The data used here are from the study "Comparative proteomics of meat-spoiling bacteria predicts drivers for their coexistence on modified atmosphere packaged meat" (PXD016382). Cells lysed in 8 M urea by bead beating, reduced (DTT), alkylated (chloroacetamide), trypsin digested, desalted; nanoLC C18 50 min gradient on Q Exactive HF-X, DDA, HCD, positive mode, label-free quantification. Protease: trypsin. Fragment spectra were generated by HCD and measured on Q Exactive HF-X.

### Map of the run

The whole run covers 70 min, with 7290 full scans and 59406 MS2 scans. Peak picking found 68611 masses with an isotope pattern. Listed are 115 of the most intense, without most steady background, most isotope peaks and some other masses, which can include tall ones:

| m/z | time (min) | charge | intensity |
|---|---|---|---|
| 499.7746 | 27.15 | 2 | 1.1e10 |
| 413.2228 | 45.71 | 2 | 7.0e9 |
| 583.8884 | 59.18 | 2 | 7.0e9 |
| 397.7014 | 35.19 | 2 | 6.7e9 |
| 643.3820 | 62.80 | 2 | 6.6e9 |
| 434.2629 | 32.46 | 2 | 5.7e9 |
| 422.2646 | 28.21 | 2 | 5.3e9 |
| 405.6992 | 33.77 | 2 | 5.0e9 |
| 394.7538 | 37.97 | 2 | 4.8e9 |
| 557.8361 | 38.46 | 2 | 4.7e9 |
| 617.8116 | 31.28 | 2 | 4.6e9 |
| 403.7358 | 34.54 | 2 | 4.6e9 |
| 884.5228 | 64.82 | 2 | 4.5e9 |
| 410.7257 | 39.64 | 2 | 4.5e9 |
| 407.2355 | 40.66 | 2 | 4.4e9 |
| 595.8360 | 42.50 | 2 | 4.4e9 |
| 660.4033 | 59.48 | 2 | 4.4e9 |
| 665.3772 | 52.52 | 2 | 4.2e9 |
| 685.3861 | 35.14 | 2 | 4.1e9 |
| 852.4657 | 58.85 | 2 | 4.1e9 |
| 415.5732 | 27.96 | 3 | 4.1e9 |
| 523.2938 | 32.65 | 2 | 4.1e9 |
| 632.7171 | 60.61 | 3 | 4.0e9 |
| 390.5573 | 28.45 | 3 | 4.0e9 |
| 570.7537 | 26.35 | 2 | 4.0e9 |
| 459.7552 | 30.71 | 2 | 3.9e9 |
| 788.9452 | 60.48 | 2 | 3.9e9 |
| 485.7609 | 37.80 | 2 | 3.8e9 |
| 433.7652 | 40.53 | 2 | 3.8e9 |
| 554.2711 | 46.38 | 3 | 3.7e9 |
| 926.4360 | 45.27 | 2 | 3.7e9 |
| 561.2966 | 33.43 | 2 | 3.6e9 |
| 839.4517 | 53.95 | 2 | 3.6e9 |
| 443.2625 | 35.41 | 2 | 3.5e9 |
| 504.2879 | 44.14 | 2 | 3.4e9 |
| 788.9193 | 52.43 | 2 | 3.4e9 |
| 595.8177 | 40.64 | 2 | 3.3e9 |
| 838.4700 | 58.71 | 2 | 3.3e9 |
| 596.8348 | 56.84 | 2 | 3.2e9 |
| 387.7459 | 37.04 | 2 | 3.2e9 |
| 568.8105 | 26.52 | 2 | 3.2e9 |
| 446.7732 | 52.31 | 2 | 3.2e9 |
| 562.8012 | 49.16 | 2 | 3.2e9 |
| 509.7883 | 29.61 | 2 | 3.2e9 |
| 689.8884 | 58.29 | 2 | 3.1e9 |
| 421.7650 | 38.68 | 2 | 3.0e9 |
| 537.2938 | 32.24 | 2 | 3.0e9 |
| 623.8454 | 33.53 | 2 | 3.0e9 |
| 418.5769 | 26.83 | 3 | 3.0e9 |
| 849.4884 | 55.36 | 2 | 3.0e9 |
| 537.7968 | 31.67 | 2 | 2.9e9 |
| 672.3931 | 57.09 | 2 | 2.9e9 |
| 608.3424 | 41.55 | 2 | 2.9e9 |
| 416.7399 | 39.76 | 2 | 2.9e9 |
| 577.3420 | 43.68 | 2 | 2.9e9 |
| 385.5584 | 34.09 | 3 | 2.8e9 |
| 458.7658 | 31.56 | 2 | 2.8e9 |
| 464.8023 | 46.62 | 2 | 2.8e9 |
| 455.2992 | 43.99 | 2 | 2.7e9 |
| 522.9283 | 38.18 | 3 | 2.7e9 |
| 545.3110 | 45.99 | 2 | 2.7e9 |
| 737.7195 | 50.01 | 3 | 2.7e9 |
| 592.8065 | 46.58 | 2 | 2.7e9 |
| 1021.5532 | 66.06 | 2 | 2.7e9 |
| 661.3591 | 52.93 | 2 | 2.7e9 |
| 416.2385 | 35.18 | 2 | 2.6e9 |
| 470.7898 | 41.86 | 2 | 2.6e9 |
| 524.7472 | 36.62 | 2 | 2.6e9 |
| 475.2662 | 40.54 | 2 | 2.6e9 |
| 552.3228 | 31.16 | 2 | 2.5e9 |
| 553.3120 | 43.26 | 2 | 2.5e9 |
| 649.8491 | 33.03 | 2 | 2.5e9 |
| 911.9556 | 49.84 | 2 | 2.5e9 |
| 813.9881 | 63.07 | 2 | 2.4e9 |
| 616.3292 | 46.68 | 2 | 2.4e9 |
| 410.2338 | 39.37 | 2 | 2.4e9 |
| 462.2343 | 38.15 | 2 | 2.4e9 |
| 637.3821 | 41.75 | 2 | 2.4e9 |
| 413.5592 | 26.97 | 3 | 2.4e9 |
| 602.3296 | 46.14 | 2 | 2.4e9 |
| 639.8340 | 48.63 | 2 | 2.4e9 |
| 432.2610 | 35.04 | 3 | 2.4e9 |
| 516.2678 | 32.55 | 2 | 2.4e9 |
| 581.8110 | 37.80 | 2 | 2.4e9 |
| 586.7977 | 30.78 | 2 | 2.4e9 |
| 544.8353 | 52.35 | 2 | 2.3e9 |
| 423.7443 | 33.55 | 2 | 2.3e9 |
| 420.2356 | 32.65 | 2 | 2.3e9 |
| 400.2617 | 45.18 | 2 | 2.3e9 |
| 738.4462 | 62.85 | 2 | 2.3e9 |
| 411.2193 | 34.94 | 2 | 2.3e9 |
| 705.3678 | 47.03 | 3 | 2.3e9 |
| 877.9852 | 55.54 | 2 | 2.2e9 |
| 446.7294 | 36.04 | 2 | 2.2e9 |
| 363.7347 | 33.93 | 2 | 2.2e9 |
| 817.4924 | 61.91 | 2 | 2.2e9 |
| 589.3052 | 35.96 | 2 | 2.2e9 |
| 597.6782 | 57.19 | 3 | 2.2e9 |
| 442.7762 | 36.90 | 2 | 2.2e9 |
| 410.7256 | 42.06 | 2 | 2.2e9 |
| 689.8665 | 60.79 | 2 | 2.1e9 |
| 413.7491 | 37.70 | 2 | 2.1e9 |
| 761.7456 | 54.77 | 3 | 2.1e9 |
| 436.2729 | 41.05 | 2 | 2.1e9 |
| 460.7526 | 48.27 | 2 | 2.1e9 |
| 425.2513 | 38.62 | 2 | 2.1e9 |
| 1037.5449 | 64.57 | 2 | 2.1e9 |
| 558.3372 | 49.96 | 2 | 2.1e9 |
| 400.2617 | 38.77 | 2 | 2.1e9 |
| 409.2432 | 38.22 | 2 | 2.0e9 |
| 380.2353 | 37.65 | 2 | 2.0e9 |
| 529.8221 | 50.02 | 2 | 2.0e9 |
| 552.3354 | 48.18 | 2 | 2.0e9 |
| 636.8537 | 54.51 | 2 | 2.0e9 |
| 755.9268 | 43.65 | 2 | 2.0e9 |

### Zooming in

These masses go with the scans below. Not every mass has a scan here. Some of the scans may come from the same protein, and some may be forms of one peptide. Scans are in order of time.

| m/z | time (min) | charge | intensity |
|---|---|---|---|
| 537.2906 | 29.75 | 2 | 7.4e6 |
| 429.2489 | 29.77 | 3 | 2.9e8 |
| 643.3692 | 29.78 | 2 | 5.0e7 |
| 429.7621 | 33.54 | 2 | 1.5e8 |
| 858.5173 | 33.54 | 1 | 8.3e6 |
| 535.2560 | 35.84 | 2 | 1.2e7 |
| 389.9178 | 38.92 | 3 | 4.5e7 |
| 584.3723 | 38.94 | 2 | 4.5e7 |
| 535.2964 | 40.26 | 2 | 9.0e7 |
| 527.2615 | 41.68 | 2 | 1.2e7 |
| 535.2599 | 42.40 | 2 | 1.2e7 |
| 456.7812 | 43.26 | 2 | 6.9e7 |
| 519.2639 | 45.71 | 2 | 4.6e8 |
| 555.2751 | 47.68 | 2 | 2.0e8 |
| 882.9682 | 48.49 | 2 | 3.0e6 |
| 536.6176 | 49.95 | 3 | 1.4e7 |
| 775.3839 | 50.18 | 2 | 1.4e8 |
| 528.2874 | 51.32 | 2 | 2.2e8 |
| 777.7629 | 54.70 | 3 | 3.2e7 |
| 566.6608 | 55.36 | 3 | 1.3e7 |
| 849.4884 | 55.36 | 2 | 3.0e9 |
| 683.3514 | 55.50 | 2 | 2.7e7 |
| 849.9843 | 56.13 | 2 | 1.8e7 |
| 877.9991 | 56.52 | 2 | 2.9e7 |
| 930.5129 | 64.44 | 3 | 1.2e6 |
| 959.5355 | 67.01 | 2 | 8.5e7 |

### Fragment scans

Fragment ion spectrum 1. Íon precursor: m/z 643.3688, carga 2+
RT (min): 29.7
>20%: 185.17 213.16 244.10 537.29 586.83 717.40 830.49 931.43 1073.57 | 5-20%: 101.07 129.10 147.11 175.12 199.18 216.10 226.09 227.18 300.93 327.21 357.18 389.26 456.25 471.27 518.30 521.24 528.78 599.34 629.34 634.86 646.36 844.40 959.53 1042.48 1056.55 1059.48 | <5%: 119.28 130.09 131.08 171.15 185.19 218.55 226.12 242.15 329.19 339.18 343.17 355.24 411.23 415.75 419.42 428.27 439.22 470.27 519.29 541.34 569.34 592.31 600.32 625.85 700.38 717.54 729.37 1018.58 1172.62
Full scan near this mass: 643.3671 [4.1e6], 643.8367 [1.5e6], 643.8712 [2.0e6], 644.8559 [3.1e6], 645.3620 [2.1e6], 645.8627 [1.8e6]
Interpretation: LVNELAQENKK - secure, 99%
Source protein: UTP--glucose-1-phosphate uridylyltransferase (galU, A0A1D2LPG8)
Ions assigned: 101.07 (immonium Q); 129.10 (y1-H2O); 130.09 (y1-NH3); 147.11 (y1); 185.17 (a2); 213.16 (b2); 216.10 (internal NE-CO); 226.09 (internal NE-H2O); 244.10 (internal NE); 327.21 (b3); 343.17 (internal VNE); 357.18 (internal NEL); 389.26 (y3); 415.75 (y7++); 439.22 (b4-NH3); 456.25 (b4); 518.30 (y4); 528.78 (y9-NH3++); 537.29 (y9++); 541.34 (a5); 569.34 (b5); 586.83 (y10++); 629.34 (y5-NH3); 634.86 (parent-NH3++); 646.36 (y5); 717.40 (y6); 830.49 (y7); 959.53 (y8); 1056.55 (y9-NH3); 1073.57 (y9)

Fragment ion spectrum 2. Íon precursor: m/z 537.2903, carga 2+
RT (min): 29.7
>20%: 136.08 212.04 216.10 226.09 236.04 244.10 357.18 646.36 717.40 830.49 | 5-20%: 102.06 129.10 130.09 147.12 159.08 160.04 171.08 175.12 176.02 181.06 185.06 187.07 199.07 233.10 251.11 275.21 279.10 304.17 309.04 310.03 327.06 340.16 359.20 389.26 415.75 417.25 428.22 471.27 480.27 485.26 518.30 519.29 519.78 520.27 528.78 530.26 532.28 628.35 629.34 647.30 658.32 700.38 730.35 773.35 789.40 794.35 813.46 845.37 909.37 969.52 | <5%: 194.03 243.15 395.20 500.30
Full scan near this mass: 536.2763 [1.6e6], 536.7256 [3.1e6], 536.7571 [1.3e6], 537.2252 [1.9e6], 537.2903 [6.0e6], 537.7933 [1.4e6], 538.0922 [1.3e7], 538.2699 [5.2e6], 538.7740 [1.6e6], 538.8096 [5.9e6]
Compared with scan 1, the neutral mass is about 212.16 Da lighter. The two peak together, so the shorter may have broken off the longer in the ion source. Recurring here: that scan's y1, y3, y4, y5, y6, y7 and y7++. Moved by the same mass: that scan's b4 to 244.10 (b2 here), b5 to 357.18 (b3 here).
Interpretation: NELAQENKK - secure, 99%
Source protein: UTP--glucose-1-phosphate uridylyltransferase (galU, A0A1D2LPG8)
Ions assigned: 102.06 (immonium E); 129.10 (y1-H2O); 130.09 (y1-NH3); 147.12 (y1); 216.10 (a2); 226.09 (b2-H2O); 243.15 (internal NK); 244.10 (b2); 275.21 (y2); 340.16 (b3-NH3); 357.18 (b3); 359.20 (y6++); 389.26 (y3); 415.75 (y7++); 428.22 (b4); 471.27 (y8-H2O++); 480.27 (y8++); 518.30 (y4); 528.78 (parent-NH3++); 628.35 (y5-H2O); 629.34 (y5-NH3); 646.36 (y5); 700.38 (y6-NH3); 717.40 (y6); 813.46 (y7-NH3); 830.49 (y7)

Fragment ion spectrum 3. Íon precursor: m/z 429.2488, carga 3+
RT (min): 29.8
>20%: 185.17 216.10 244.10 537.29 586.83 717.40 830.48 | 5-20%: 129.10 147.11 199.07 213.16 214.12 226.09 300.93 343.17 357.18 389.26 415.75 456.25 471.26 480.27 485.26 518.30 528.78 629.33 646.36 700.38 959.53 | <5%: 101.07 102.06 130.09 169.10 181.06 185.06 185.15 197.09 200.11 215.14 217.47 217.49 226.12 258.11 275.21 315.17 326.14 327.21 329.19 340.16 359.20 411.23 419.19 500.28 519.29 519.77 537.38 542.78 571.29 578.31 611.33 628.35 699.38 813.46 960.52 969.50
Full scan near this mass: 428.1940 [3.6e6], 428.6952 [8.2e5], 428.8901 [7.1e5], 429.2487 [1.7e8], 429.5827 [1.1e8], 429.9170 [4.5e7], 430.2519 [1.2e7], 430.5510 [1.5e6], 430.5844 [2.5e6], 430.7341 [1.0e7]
Same neutral mass as scan 1, in a different charge state and at about the same time. The peaks in common include scan 1's y4, y5, y6, y7, y7++, y8, y9++ and y10++.
Interpretation: LVNELAQENKK - secure, 99%
Source protein: UTP--glucose-1-phosphate uridylyltransferase (galU, A0A1D2LPG8)
Ions assigned: 101.07 (immonium Q); 102.06 (immonium E); 129.10 (y1-H2O); 130.09 (y1-NH3); 147.11 (y1); 185.17 (a2); 200.11 (internal AQ); 213.16 (b2); 214.12 (internal VN); 216.10 (internal NE-CO); 226.09 (internal NE-H2O); 244.10 (internal NE); 258.11 (internal QE); 275.21 (y2); 315.17 (y5-NH3++); 327.21 (b3); 343.17 (internal VNE); 357.18 (internal NEL); 359.20 (y6++); 389.26 (y3); 415.75 (y7++); 456.25 (b4); 471.26 (y8-H2O++); 480.27 (y8++); 518.30 (y4); 528.78 (y9-NH3++); 537.29 (y9++); 578.31 (y10-NH3++); 586.83 (y10++); 628.35 (y5-H2O); 629.33 (y5-NH3); 646.36 (y5); 700.38 (y6-NH3); 717.40 (y6); 813.46 (y7-NH3); 830.48 (y7); 959.53 (y8)

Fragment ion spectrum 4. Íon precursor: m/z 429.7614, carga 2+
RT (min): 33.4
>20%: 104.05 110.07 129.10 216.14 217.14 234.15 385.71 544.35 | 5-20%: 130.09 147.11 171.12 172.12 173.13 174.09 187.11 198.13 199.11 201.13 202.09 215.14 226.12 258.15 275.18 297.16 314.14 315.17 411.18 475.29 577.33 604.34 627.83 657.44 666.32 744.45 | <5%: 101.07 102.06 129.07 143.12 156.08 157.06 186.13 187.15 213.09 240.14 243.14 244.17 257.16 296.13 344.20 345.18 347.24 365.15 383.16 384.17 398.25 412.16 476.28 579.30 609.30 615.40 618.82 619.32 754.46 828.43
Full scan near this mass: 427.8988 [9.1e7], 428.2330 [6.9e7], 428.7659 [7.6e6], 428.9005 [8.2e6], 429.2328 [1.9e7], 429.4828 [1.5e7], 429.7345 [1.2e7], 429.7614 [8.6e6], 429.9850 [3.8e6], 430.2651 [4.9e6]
Interpretation: NSIIGVQK - secure, 99%
Source protein: UTP--glucose-1-phosphate uridylyltransferase (galU, A0A1D2LPG8)
Ions assigned: 101.07 (immonium Q); 129.10 (y1-H2O); 130.09 (y1-NH3); 147.11 (y1); 174.09 (a2); 202.09 (b2); 216.14 (y4++); 257.16 (y2-H2O); 258.15 (y2-NH3); 275.18 (y2); 297.16 (b3-H2O); 315.17 (b3); 398.25 (internal IGVQ); 544.35 (y5); 657.44 (y6)

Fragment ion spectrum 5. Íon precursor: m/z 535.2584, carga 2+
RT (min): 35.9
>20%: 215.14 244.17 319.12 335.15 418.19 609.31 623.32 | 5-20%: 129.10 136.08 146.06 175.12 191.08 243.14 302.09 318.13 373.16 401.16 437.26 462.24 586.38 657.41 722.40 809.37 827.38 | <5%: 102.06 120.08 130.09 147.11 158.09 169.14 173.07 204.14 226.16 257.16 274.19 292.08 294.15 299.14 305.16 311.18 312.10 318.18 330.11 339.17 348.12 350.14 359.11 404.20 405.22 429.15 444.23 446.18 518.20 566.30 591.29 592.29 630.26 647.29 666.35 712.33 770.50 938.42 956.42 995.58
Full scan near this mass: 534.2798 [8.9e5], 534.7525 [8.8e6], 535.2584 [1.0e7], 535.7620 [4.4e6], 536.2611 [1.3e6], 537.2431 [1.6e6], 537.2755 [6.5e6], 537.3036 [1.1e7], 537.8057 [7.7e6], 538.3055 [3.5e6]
Interpretation: IEW(diox)FGSNGK - probable, 90%
Source protein: Fructose-1,6-bisphosphate aldolase, class II (fba, A0A1D2LKQ5)
Ions assigned: 102.06 (immonium E); 120.08 (immonium F); 129.10 (y1-H2O); 130.09 (y1-NH3); 147.11 (y1); 204.14 (y2); 215.14 (a2); 243.14 (b2); 305.16 (y6++); 318.18 (y3); 405.22 (y4); 444.23 (y5-H2O); 462.24 (y5); 591.29 (y6-H2O); 592.29 (y6-NH3); 609.31 (y6); 647.29 (b5-H2O); 809.37 (y7-H2O); 827.38 (y7); 938.42 (y8-H2O); 956.42 (y8)

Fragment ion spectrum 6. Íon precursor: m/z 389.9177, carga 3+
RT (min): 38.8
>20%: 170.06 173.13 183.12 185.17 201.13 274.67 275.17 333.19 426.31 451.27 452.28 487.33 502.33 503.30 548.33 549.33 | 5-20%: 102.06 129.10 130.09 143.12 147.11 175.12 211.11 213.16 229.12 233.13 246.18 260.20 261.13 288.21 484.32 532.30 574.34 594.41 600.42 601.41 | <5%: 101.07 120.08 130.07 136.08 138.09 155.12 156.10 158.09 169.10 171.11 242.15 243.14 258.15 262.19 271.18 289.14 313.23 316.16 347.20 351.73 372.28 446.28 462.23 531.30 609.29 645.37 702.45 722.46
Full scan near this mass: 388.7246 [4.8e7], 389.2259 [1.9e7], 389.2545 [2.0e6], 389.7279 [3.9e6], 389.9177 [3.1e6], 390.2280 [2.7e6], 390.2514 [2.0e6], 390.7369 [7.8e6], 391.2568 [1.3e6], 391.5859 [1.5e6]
Interpretation: KAIIPAAGLGTR - secure, 99%
Source protein: UTP--glucose-1-phosphate uridylyltransferase (galU, A0A1D2LPG8)
Ions assigned: 158.09 (y1-NH3); 175.12 (y1); 183.12 (b2-NH3); 262.19 (b5++); 313.23 (b3); 316.16 (y3-NH3); 333.19 (y3); 426.31 (b4); 446.28 (y4); 503.30 (y5); 574.34 (y6); 594.41 (b6); 645.37 (y7); 722.46 (b8)

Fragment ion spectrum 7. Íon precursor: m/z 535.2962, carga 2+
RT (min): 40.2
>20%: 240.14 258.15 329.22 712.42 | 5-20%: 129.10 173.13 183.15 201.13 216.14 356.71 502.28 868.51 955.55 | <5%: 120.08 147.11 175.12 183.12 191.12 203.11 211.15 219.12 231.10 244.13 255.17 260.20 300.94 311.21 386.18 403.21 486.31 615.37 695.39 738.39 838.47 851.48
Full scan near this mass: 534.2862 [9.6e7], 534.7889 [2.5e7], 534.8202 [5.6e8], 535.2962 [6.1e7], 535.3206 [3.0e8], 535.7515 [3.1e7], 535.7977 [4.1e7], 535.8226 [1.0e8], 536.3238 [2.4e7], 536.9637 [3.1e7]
Interpretation: FALDHPEIK - probable, 90%
Source protein: UTP--glucose-1-phosphate uridylyltransferase (galU, A0A1D2LPG8)
Ions assigned: 120.08 (immonium F); 129.10 (y1-H2O); 147.11 (y1); 191.12 (a2); 219.12 (b2); 260.20 (y2); 738.39 (y6); 851.48 (y7)

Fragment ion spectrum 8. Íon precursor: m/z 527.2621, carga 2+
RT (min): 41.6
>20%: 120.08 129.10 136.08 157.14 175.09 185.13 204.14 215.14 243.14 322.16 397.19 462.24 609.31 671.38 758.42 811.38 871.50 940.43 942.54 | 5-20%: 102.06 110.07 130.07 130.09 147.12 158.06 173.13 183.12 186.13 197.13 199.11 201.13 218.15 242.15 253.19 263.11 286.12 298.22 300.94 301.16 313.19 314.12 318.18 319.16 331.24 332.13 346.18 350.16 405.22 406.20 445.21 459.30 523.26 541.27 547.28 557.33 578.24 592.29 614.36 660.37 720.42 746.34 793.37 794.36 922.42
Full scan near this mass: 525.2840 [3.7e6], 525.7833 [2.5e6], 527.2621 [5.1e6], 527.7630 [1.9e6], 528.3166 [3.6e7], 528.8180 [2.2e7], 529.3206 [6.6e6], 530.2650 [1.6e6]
Compared with scan 5, this peptide measures about 15.99 Da lighter. The peaks in common include that scan's b2, y1, y2, y3, y4, y5 and y6. Shifted by that mass: that scan's y7 to 811.38, y8 to 940.43.
Interpretation: IEW(ox)FGSNGK - probable, 90%
Source protein: Fructose-1,6-bisphosphate aldolase, class II (fba, A0A1D2LKQ5)
Ions assigned: 102.06 (immonium E); 120.08 (immonium F); 129.10 (y1-H2O); 130.09 (y1-NH3); 147.12 (y1); 186.13 (y2-H2O); 204.14 (y2); 215.14 (a2); 243.14 (b2); 301.16 (y3-NH3); 314.12 (internal EW(ox)-H2O); 318.18 (y3); 322.16 (internal W(ox)F-CO); 332.13 (internal EW(ox)); 350.16 (internal W(ox)F); 397.19 (y7-H2O++); 405.22 (y4); 406.20 (y7++); 445.21 (b3); 462.24 (y5); 592.29 (b4); 609.31 (y6); 793.37 (y7-H2O); 794.36 (y7-NH3); 811.38 (y7); 922.42 (y8-H2O); 940.43 (y8)

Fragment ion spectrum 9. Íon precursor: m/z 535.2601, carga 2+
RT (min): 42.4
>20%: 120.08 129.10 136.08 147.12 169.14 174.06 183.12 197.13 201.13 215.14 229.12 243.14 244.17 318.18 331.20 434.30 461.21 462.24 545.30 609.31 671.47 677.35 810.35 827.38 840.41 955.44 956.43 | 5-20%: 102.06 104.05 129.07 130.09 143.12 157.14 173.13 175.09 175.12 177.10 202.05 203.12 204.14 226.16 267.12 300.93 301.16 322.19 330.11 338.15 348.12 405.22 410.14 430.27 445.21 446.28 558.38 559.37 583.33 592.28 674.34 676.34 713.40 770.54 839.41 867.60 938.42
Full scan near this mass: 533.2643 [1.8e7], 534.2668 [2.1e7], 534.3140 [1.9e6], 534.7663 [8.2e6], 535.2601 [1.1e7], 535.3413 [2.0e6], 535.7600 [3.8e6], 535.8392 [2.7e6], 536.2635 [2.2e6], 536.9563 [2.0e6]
The same precursor as scan 5, but 6 min later. Recurring here: that scan's y1, y2, y3, y4, y5, y6, y7 and y8.
Interpretation: IEW(diox)FGSNGK - probable, 90%
Source protein: Fructose-1,6-bisphosphate aldolase, class II (fba, A0A1D2LKQ5)
Ions assigned: 102.06 (immonium E); 120.08 (immonium F); 129.10 (y1-H2O); 130.09 (y1-NH3); 147.12 (y1); 204.14 (y2); 215.14 (a2); 243.14 (b2); 301.16 (y3-NH3); 318.18 (y3); 330.11 (internal EW(diox)-H2O); 348.12 (internal EW(diox)); 405.22 (y4); 445.21 (y5-NH3); 461.21 (b3); 462.24 (y5); 592.28 (y6-NH3); 609.31 (y6); 810.35 (y7-NH3); 827.38 (y7); 938.42 (y8-H2O); 956.43 (y8)

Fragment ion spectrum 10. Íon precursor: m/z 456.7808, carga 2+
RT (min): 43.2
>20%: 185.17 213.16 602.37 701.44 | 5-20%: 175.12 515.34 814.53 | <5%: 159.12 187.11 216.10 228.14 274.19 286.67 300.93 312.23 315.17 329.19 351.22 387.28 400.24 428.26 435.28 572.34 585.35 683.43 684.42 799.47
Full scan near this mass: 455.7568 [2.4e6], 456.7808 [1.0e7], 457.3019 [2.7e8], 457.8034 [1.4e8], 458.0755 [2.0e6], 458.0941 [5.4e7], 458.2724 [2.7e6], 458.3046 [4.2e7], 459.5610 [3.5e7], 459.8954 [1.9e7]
Interpretation: INIHFIR - probable, 90%
Source protein: UTP--glucose-1-phosphate uridylyltransferase (galU, A0A1D2LPG8)
Ions assigned: 175.12 (y1); 228.14 (b2); 286.67 (y4++); 400.24 (y6++); 435.28 (y3); 572.34 (y4); 799.47 (y6)
Probably mixed in: VIVSQLVR/2 at m/z 457.30, with 213.16 (b2); 274.19 (y2); 312.23 (b3); 387.28 (y3); 515.34 (y4); 602.37 (y5); 701.44 (y6); 814.53 (y7)

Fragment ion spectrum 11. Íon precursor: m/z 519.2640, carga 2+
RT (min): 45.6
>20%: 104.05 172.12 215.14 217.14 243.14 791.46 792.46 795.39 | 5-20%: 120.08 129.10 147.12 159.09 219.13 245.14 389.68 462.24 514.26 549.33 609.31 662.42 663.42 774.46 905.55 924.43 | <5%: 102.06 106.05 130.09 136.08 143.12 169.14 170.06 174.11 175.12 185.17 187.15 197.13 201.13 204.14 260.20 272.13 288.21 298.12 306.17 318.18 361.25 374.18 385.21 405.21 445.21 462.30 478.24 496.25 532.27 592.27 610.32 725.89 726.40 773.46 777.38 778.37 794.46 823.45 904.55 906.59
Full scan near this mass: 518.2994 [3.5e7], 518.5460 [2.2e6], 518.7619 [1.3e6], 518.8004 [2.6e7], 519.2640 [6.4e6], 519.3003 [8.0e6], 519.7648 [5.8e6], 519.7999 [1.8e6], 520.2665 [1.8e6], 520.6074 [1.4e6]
Compared with scan 8, the neutral mass is about 16.00 Da lighter. Recurring here: that scan's b2, y1, y2, y3, y4, y5 and y6. Shifted by that mass: that scan's y7 to 795.39, y8 to 924.43.
Interpretation: IEWFGSNGK - secure, 99%
Source protein: Fructose-1,6-bisphosphate aldolase, class II (fba, A0A1D2LKQ5)
Ions assigned: 102.06 (immonium E); 120.08 (immonium F); 129.10 (y1-H2O); 130.09 (y1-NH3); 147.12 (y1); 159.09 (immonium W); 204.14 (y2); 215.14 (a2); 243.14 (b2); 318.18 (y3); 389.68 (y7-NH3++); 405.21 (y4); 445.21 (y5-NH3); 462.24 (y5); 609.31 (y6); 777.38 (y7-H2O); 778.37 (y7-NH3); 795.39 (y7); 924.43 (y8)
Probably mixed in: MIEISTTIK/2 at m/z 518.30, with 245.14 (b2); 260.20 (y2); 361.25 (y3); 374.18 (b3); 462.30 (y4); 549.33 (y5); 662.42 (y6); 791.46 (y7); 904.55 (y8)

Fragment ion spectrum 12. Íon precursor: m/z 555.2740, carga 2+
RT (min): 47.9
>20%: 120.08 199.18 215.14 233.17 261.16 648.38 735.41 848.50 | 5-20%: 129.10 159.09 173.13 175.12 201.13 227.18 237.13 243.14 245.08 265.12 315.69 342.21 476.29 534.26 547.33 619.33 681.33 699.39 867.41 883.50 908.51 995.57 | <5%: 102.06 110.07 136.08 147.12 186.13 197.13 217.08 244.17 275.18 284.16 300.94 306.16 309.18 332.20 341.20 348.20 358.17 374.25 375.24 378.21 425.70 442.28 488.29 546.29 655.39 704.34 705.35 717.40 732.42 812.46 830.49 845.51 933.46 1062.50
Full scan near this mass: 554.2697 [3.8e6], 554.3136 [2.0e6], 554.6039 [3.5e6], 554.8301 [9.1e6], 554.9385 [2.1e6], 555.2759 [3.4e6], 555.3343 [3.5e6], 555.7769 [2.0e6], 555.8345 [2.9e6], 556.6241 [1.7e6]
Against scan 11, this peptide measures about 72.02 Da heavier. The peaks in common include scan 11's b2. Moved by the same mass: that scan's y5 to 534.26 (y6 here), y6 to 681.33 (y7 here), y7 to 867.41 (y8 here).
Interpretation: IEWFGSN(deam)GKA - uncertain, 50%
Source protein: Fructose-1,6-bisphosphate aldolase, class II (fba, A0A1D2LKQ5), if the peptide is right
Ions assigned: 102.06 (immonium E); 120.08 (immonium F); 159.09 (immonium W); 201.13 (y2-NH3); 215.14 (a2); 243.14 (b2); 275.18 (y3); 425.70 (y8-NH3++); 534.26 (y6); 681.33 (y7); 867.41 (y8)

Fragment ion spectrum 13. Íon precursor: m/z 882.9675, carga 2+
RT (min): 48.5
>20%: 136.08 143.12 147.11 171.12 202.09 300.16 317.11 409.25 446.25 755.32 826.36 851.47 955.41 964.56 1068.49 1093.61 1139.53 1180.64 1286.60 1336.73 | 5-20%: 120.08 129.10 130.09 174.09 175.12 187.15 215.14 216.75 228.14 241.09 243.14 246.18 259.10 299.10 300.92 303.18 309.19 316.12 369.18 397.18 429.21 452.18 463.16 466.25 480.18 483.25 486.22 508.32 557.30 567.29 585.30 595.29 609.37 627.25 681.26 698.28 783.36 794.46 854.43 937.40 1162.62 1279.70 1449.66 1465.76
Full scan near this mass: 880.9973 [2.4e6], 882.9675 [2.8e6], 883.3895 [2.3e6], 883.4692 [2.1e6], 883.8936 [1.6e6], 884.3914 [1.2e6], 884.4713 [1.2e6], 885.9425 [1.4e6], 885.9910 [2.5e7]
Interpretation: GLEEGVSELGGQTVYVK - secure, 99%
Source protein: N-acetylglucosamine-6-phosphate deacetylase (nagA, A0A1D2LZL7)
Ions assigned: 129.10 (y1-H2O); 130.09 (y1-NH3); 136.08 (immonium Y); 143.12 (a2); 147.11 (y1); 171.12 (b2); 215.14 (internal LE-CO); 228.14 (internal LGG); 241.09 (internal EE-H2O); 243.14 (internal LE); 246.18 (y2); 259.10 (internal EE); 300.16 (b3); 316.12 (internal EEG); 409.25 (y3); 429.21 (b4); 486.22 (b5); 508.32 (y4); 557.30 (a6); 567.29 (b6-H2O); 585.30 (b6); 609.37 (y5); 783.36 (b8-H2O); 851.47 (y8); 964.56 (y9); 1093.61 (y10); 1139.53 (b12-NH3); 1162.62 (y11-H2O); 1180.64 (y11); 1279.70 (y12); 1336.73 (y13)

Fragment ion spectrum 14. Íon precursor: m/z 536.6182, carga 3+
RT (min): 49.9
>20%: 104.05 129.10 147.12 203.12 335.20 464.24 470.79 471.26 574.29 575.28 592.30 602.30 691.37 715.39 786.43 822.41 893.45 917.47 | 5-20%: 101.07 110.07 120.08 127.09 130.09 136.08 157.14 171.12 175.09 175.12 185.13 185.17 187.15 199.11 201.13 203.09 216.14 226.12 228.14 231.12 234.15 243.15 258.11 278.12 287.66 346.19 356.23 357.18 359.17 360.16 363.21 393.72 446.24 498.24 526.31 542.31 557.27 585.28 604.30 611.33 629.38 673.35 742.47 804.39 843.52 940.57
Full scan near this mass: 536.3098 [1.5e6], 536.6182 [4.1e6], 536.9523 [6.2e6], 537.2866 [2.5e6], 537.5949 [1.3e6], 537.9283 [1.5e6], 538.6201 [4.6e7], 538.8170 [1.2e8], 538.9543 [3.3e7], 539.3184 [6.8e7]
Interpretation: NKLDMLAMVQETSK - secure, 99%
Source protein: UTP--glucose-1-phosphate uridylyltransferase (galU, A0A1D2LPG8)
Ions assigned: 101.07 (immonium Q); 104.05 (immonium M); 129.10 (y1-H2O); 130.09 (y1-NH3); 147.12 (y1); 157.14 (internal LA-CO); 175.09 (internal AM-CO); 185.13 (internal LA); 203.09 (internal AM); 203.12 (internal MV-CO); 216.14 (y2-H2O); 226.12 (b2-NH3); 228.14 (internal VQ); 231.12 (internal MV); 234.15 (y2); 243.15 (b2); 258.11 (internal QE); 335.20 (y3); 346.19 (y6++); 356.23 (b3); 357.18 (internal VQE); 360.16 (internal LDM); 393.72 (b7++); 446.24 (y4-H2O); 464.24 (y4); 471.26 (b4); 574.29 (y5-H2O); 575.28 (y5-NH3); 585.28 (b5-NH3); 592.30 (y5); 602.30 (b5); 691.37 (y6); 715.39 (b6); 786.43 (b7); 822.41 (y7); 893.45 (y8); 917.47 (b8)

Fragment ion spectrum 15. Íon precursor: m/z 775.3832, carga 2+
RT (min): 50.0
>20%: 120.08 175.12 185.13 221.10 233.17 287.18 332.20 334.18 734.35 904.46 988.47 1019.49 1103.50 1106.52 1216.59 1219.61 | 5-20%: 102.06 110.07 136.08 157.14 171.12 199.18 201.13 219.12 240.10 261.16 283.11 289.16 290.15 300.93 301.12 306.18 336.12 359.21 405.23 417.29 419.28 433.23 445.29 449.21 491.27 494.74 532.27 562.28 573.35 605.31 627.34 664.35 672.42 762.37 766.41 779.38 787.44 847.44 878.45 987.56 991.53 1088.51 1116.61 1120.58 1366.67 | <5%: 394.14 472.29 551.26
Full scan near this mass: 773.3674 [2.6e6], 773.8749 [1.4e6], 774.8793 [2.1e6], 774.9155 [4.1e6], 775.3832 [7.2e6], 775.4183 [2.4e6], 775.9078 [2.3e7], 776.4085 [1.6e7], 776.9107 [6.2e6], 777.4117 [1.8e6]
Interpretation: YGIIDPETEIEDR - secure, 99%
Source protein: UTP--glucose-1-phosphate uridylyltransferase (galU, A0A1D2LPG8)
Ions assigned: 102.06 (immonium E); 136.08 (immonium Y); 175.12 (y1); 221.10 (b2); 290.15 (y2); 306.18 (a3); 334.18 (b3); 494.74 (y8++); 532.27 (y4); 762.37 (y6); 988.47 (y8); 1103.50 (y9); 1216.59 (y10)
Probably mixed in: IAFLSDGIENTNTR/2 at m/z 775.91, with 185.13 (b2); 332.20 (b3); 445.29 (b4); 491.27 (y4); 605.31 (y5); 734.35 (y6); 847.44 (y7); 904.46 (y8); 1019.49 (y9); 1106.52 (y10); 1219.61 (y11); 1366.67 (y12)

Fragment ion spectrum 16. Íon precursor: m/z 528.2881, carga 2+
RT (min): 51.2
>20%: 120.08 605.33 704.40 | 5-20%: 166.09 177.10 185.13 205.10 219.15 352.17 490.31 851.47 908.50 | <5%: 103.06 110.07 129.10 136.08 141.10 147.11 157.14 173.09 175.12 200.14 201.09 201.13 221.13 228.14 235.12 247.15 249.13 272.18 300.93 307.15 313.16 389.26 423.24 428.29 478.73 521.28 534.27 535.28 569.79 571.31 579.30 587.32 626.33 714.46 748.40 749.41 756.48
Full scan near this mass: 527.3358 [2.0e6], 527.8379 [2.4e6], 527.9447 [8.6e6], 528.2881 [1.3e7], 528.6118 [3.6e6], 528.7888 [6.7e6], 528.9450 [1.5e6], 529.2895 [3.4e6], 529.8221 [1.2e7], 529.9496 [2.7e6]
Interpretation: FGFVDTTLR - secure, 99%
Source protein: UTP--glucose-1-phosphate uridylyltransferase (galU, A0A1D2LPG8)
Ions assigned: 120.08 (immonium F); 175.12 (y1); 177.10 (a2); 205.10 (b2); 219.15 (internal FV-CO); 247.15 (internal FV); 352.17 (b3); 389.26 (y3); 490.31 (y4); 587.32 (y5-H2O); 605.33 (y5); 704.40 (y6); 851.47 (y7); 908.50 (y8)

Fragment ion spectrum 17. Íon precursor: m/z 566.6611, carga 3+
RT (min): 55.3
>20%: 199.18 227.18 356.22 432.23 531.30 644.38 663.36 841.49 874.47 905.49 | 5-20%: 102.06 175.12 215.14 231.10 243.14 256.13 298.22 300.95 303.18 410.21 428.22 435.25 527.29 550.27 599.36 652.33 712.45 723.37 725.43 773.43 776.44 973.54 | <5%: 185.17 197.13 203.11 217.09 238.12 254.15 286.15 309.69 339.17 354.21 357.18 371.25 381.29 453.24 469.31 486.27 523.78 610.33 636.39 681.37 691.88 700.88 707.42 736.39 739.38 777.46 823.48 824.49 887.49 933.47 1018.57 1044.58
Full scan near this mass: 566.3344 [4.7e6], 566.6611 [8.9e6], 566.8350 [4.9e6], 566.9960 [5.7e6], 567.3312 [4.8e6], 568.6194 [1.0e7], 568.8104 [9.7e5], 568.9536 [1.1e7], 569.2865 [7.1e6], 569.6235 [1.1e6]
Interpretation: LLAPGTTAVTELVEQR - secure, 99%
Source protein: Fructose-1,6-bisphosphate aldolase, class II (fba, A0A1D2LKQ5)
Ions assigned: 102.06 (immonium E); 175.12 (y1); 199.18 (a2); 203.11 (internal TT); 215.14 (internal EL-CO); 227.18 (b2); 231.10 (internal TE); 238.12 (internal PGT-H2O); 243.14 (internal EL); 256.13 (internal PGT); 286.15 (y2-NH3); 298.22 (b3); 303.18 (y2); 339.17 (internal VEQ-H2O); 357.18 (internal VEQ); 428.22 (internal PGTTA); 432.23 (y3); 527.29 (internal PGTTAV); 531.30 (y4); 636.39 (b7-H2O); 644.38 (y5); 691.88 (y13-H2O++); 700.88 (y13++); 707.42 (b8-H2O); 725.43 (b8); 736.39 (y14++); 773.43 (y6); 824.49 (b9); 874.47 (y7); 973.54 (y8); 1044.58 (y9)
Probably mixed in: LIEIIDLM(ox)R/2 at m/z 566.33, with 356.22 (b3); 435.25 (y3); 469.31 (b4); 550.27 (y4); 663.36 (y5); 776.44 (y6); 905.49 (y7); 1018.57 (y8)

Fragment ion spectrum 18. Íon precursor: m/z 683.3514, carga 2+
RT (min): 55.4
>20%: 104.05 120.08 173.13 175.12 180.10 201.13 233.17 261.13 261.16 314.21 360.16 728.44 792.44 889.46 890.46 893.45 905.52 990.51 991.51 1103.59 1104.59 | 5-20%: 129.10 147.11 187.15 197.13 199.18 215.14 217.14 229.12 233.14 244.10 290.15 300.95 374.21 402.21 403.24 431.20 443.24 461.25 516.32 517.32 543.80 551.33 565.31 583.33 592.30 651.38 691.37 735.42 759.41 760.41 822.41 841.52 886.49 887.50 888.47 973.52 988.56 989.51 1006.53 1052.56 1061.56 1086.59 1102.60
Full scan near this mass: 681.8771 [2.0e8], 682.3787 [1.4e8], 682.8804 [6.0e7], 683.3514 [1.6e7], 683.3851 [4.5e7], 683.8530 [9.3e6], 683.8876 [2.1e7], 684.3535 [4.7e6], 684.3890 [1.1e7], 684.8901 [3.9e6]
Compared with scan 14, this peptide measures about 242.14 Da lighter. Shared peaks include scan 14's y1, y5, y6, y7 and y8. Moved by the same mass: scan 14's b4 to 229.12 (b2 here), b5 to 360.16 (b3 here).
Interpretation: LDMLAMVQETSK - secure, 99%
Source protein: UTP--glucose-1-phosphate uridylyltransferase (galU, A0A1D2LPG8)
Ions assigned: 104.05 (immonium M); 129.10 (y1-H2O); 147.11 (y1); 201.13 (a2); 229.12 (b2); 360.16 (b3); 592.30 (y5); 691.37 (y6); 822.41 (y7); 893.45 (y8); 989.51 (y9-NH3); 1006.53 (y9)

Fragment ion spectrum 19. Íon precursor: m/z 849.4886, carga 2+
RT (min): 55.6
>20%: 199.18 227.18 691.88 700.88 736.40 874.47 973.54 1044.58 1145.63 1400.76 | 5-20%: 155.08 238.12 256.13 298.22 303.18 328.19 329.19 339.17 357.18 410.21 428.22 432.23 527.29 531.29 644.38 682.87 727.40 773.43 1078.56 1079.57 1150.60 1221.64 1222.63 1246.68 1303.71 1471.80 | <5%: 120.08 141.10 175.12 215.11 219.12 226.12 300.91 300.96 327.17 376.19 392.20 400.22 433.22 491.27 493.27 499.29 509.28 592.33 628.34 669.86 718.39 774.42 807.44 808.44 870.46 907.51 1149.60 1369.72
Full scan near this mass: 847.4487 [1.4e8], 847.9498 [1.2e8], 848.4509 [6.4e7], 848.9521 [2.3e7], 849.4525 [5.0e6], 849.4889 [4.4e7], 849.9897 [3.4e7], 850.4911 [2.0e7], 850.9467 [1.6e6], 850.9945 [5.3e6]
The same neutral mass as scan 17, at another charge and at about the same time. Shared peaks include scan 17's y4, y5, y6, y7, y8, y9, y13++ and y14++.
Interpretation: LLAPGTTAVTELVEQR - secure, 99%
Source protein: Fructose-1,6-bisphosphate aldolase, class II (fba, A0A1D2LKQ5)
Ions assigned: 155.08 (internal PG); 175.12 (y1); 199.18 (a2); 226.12 (internal APG); 227.18 (b2); 238.12 (internal PGT-H2O); 256.13 (internal PGT); 298.22 (b3); 303.18 (y2); 327.17 (internal APGT); 339.17 (internal VEQ-H2O); 357.18 (internal VEQ); 428.22 (internal PGTTA); 432.23 (y3); 527.29 (internal PGTTAV); 531.29 (y4); 644.38 (y5); 691.88 (y13-H2O++); 700.88 (y13++); 727.40 (y14-H2O++); 736.40 (y14++); 773.43 (y6); 874.47 (y7); 973.54 (y8); 1044.58 (y9); 1145.63 (y10); 1246.68 (y11); 1303.71 (y12); 1400.76 (y13); 1471.80 (y14)

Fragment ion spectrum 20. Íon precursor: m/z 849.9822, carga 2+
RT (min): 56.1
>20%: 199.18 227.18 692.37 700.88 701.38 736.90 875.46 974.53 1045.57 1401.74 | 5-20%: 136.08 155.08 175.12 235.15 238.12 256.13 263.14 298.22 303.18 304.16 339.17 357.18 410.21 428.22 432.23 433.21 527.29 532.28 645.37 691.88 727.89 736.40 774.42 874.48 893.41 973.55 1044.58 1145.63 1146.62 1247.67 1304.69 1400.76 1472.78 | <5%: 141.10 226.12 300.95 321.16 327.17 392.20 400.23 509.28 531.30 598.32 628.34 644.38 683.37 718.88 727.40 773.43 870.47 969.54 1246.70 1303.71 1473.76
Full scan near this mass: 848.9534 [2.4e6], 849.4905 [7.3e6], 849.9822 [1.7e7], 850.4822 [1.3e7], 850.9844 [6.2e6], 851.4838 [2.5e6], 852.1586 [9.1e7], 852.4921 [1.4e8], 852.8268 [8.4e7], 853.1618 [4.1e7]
Compared with scan 19, this peptide measures about 0.99 Da heavier. Recurring here: scan 19's b2, b3 and y1. Moved by the same mass: that scan's y2 to 304.16, y3 to 433.21, y4 to 532.28, y5 to 645.37, y6 to 774.42.
Interpretation: LLAPGTTAVTELVEQ(deam)R - probable, 85%
Source protein: Fructose-1,6-bisphosphate aldolase, class II (fba, A0A1D2LKQ5)
Ions assigned: 155.08 (internal PG); 175.12 (y1); 199.18 (a2); 226.12 (internal APG); 227.18 (b2); 238.12 (internal PGT-H2O); 256.13 (internal PGT); 298.22 (b3); 304.16 (y2); 327.17 (internal APGT); 357.18 (internal PGTT); 428.22 (internal PGTTA); 433.21 (y3); 527.29 (internal PGTTAV); 532.28 (y4); 628.34 (y5-NH3); 645.37 (y5); 692.37 (y13-H2O++); 701.38 (y13++); 727.89 (y14-H2O++); 736.90 (y14++); 774.42 (y6); 875.46 (y7); 974.53 (y8); 1045.57 (y9); 1146.62 (y10); 1247.67 (y11); 1304.69 (y12); 1401.74 (y13); 1472.78 (y14)

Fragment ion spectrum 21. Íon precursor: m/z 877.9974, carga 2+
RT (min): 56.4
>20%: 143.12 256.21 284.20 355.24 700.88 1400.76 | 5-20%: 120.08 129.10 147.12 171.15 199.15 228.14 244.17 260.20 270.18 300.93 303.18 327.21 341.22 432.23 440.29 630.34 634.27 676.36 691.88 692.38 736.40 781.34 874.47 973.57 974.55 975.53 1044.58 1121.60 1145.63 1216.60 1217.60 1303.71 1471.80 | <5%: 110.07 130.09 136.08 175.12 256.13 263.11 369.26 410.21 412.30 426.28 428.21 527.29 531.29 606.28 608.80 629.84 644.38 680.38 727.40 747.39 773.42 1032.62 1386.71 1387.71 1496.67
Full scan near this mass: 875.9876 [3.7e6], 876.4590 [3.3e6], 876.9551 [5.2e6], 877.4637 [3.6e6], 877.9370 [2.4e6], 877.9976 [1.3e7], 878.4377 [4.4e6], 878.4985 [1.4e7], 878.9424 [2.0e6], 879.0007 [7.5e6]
Compared with scan 19, this peptide measures about 57.02 Da heavier. Recurring here: scan 19's y7, y9, y10, y12, y13, y13++, y14 and y14++. Moved by the same mass: that scan's b2 to 284.20, b3 to 355.24.
Interpretation: (cam)-LLAPGTTAVTELVEQR - favoured, 65%
Source protein: Fructose-1,6-bisphosphate aldolase, class II (fba, A0A1D2LKQ5), if the peptide is right
Ions assigned: 143.12 (a1); 175.12 (y1); 256.13 (internal PGT); 256.21 (a2); 284.20 (b2); 303.18 (y2); 355.24 (b3); 432.23 (y3); 527.29 (internal PGTTAV); 531.29 (y4); 644.38 (y5); 691.88 (y13-H2O++); 692.38 (y13-H2O++ M+1); 700.88 (y13++); 727.40 (y14-H2O++); 736.40 (y14++); 773.42 (y6); 874.47 (y7); 1044.58 (y9); 1145.63 (y10); 1303.71 (y12); 1400.76 (y13); 1471.80 (y14)

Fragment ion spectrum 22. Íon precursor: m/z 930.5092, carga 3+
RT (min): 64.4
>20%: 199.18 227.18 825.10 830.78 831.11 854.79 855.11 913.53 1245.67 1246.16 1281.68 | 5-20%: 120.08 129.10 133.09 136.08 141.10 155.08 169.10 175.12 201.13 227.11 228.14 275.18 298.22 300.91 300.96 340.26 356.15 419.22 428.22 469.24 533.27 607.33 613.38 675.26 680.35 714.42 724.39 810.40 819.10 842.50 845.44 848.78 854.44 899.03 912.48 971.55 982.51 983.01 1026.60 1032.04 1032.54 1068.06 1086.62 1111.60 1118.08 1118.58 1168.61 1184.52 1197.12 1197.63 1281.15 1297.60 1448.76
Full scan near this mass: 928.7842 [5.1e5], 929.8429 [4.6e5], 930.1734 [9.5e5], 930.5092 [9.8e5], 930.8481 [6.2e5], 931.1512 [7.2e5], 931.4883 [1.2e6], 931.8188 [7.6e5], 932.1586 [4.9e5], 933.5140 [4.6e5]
Interpretation: LLAPGTTAVTELVEQRIEWFGSNGKA via the M+2 peak - uncertain, 60%; alternatively LLAPGTTAVTELVEQ(deam)RIEWFGSNGKA via the M+1 peak - outside chance, 30%
Deamidation and a 13C precursor both add about 1 Da.
Source protein: Fructose-1,6-bisphosphate aldolase, class II (fba, A0A1D2LKQ5)
Ions assigned, assuming the first: 120.08 (immonium F); 199.18 (a2); 201.13 (y2-NH3); 227.18 (b2); 275.18 (y3); 298.22 (b3); 428.22 (internal PGTTA); 533.27 (y6); 680.35 (y7); 982.51 (y17++); 983.01 (y17++ M+1); 1032.04 (y18++); 1032.54 (y18++ M+1); 1118.08 (y20++); 1118.58 (y20++ M+1); 1168.61 (y21++); 1197.12 (y22++); 1197.63 (y22++ M+1); 1245.67 (y23++); 1281.15 (y24++)

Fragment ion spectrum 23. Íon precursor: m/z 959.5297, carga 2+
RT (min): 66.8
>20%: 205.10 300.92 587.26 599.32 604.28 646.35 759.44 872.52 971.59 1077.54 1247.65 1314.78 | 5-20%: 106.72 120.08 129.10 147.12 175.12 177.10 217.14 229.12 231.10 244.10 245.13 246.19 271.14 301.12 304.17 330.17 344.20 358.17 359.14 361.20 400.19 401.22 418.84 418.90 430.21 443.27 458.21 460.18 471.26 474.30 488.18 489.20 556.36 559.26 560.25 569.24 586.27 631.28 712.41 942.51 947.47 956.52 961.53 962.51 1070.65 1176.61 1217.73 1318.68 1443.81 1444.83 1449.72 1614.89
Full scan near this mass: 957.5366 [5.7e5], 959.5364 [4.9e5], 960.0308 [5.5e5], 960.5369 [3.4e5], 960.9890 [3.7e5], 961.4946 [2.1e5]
Interpretation: GFVGNEPFVVLLGDDIVK - secure, 99%
Source protein: UTP--glucose-1-phosphate uridylyltransferase (galU, A0A1D2LPG8)
Ions assigned: 120.08 (immonium F); 129.10 (y1-H2O); 147.12 (y1); 177.10 (a2); 205.10 (b2); 217.14 (internal PF-CO); 229.12 (internal DI); 244.10 (internal NE); 245.13 (internal PF); 246.19 (y2); 271.14 (internal VGN); 301.12 (internal GNE); 304.17 (b3); 344.20 (internal PFV); 361.20 (b4); 400.19 (internal VGNE); 443.27 (internal PFVV); 458.21 (b5-NH3); 474.30 (y4); 586.27 (b6-H2O); 587.26 (b6-NH3); 604.28 (b6); 646.35 (y6); 759.44 (y7); 872.52 (y8); 947.47 (b9); 971.59 (y9); 1070.65 (y10); 1217.73 (y11); 1314.78 (y12); 1443.81 (y13); 1614.89 (y15)

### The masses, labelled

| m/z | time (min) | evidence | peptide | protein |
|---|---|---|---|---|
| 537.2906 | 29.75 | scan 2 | NELAQENKK | galU |
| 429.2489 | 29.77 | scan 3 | LVNELAQENKK | galU |
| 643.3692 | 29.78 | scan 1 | LVNELAQENKK | galU |
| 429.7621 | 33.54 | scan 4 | NSIIGVQK | galU |
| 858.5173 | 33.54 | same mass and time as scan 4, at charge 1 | NSIIGVQK | galU |
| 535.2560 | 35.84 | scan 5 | IEW(diox)FGSNGK | fba |
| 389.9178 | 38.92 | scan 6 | KAIIPAAGLGTR | galU |
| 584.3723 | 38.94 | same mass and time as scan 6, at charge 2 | KAIIPAAGLGTR | galU |
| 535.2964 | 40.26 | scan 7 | FALDHPEIK | galU |
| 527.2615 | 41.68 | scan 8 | IEW(ox)FGSNGK | fba |
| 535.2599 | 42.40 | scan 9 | IEW(diox)FGSNGK | fba |
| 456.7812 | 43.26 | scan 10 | INIHFIR | galU |
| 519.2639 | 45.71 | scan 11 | IEWFGSNGK | fba |
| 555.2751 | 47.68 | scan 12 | IEWFGSN(deam)GKA (uncertain) | fba, if the peptide is right |
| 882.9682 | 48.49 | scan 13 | GLEEGVSELGGQTVYVK | nagA |
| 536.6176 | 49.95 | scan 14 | NKLDMLAMVQETSK | galU |
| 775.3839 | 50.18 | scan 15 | YGIIDPETEIEDR | galU |
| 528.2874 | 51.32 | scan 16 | FGFVDTTLR | galU |
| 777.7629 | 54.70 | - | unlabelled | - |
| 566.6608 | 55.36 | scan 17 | LLAPGTTAVTELVEQR | fba |
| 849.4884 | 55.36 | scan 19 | LLAPGTTAVTELVEQR | fba |
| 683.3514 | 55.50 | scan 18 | LDMLAMVQETSK | galU |
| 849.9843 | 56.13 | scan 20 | LLAPGTTAVTELVEQ(deam)R | fba |
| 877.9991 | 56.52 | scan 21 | (cam)-LLAPGTTAVTELVEQR (uncertain) | fba, if the peptide is right |
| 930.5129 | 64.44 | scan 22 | LLAPGTTAVTELVEQRIEWFGSNGKA via the M+2 peak (uncertain) | fba |
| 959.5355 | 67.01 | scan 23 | GFVGNEPFVVLLGDDIVK | galU |

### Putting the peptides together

- Scans 1, 2, 3, 4, 6, 7, 10, 14, 15, 16, 18 and 23: 11 peptides of UTP--glucose-1-phosphate uridylyltransferase (galU, A0A1D2LPG8). These scans cover residues 5-16, 81-101, 117-134, 152-159, 168-180, 258-275 and 281-291 of its 291 residues.
- Scans 5, 8, 9, 11, 17, 19, 20 and 22: 3 peptides of Fructose-1,6-bisphosphate aldolase, class II (fba, A0A1D2LKQ5). These scans cover residues 263-288 of its 288 residues. Scans 12 and 21 may belong here too.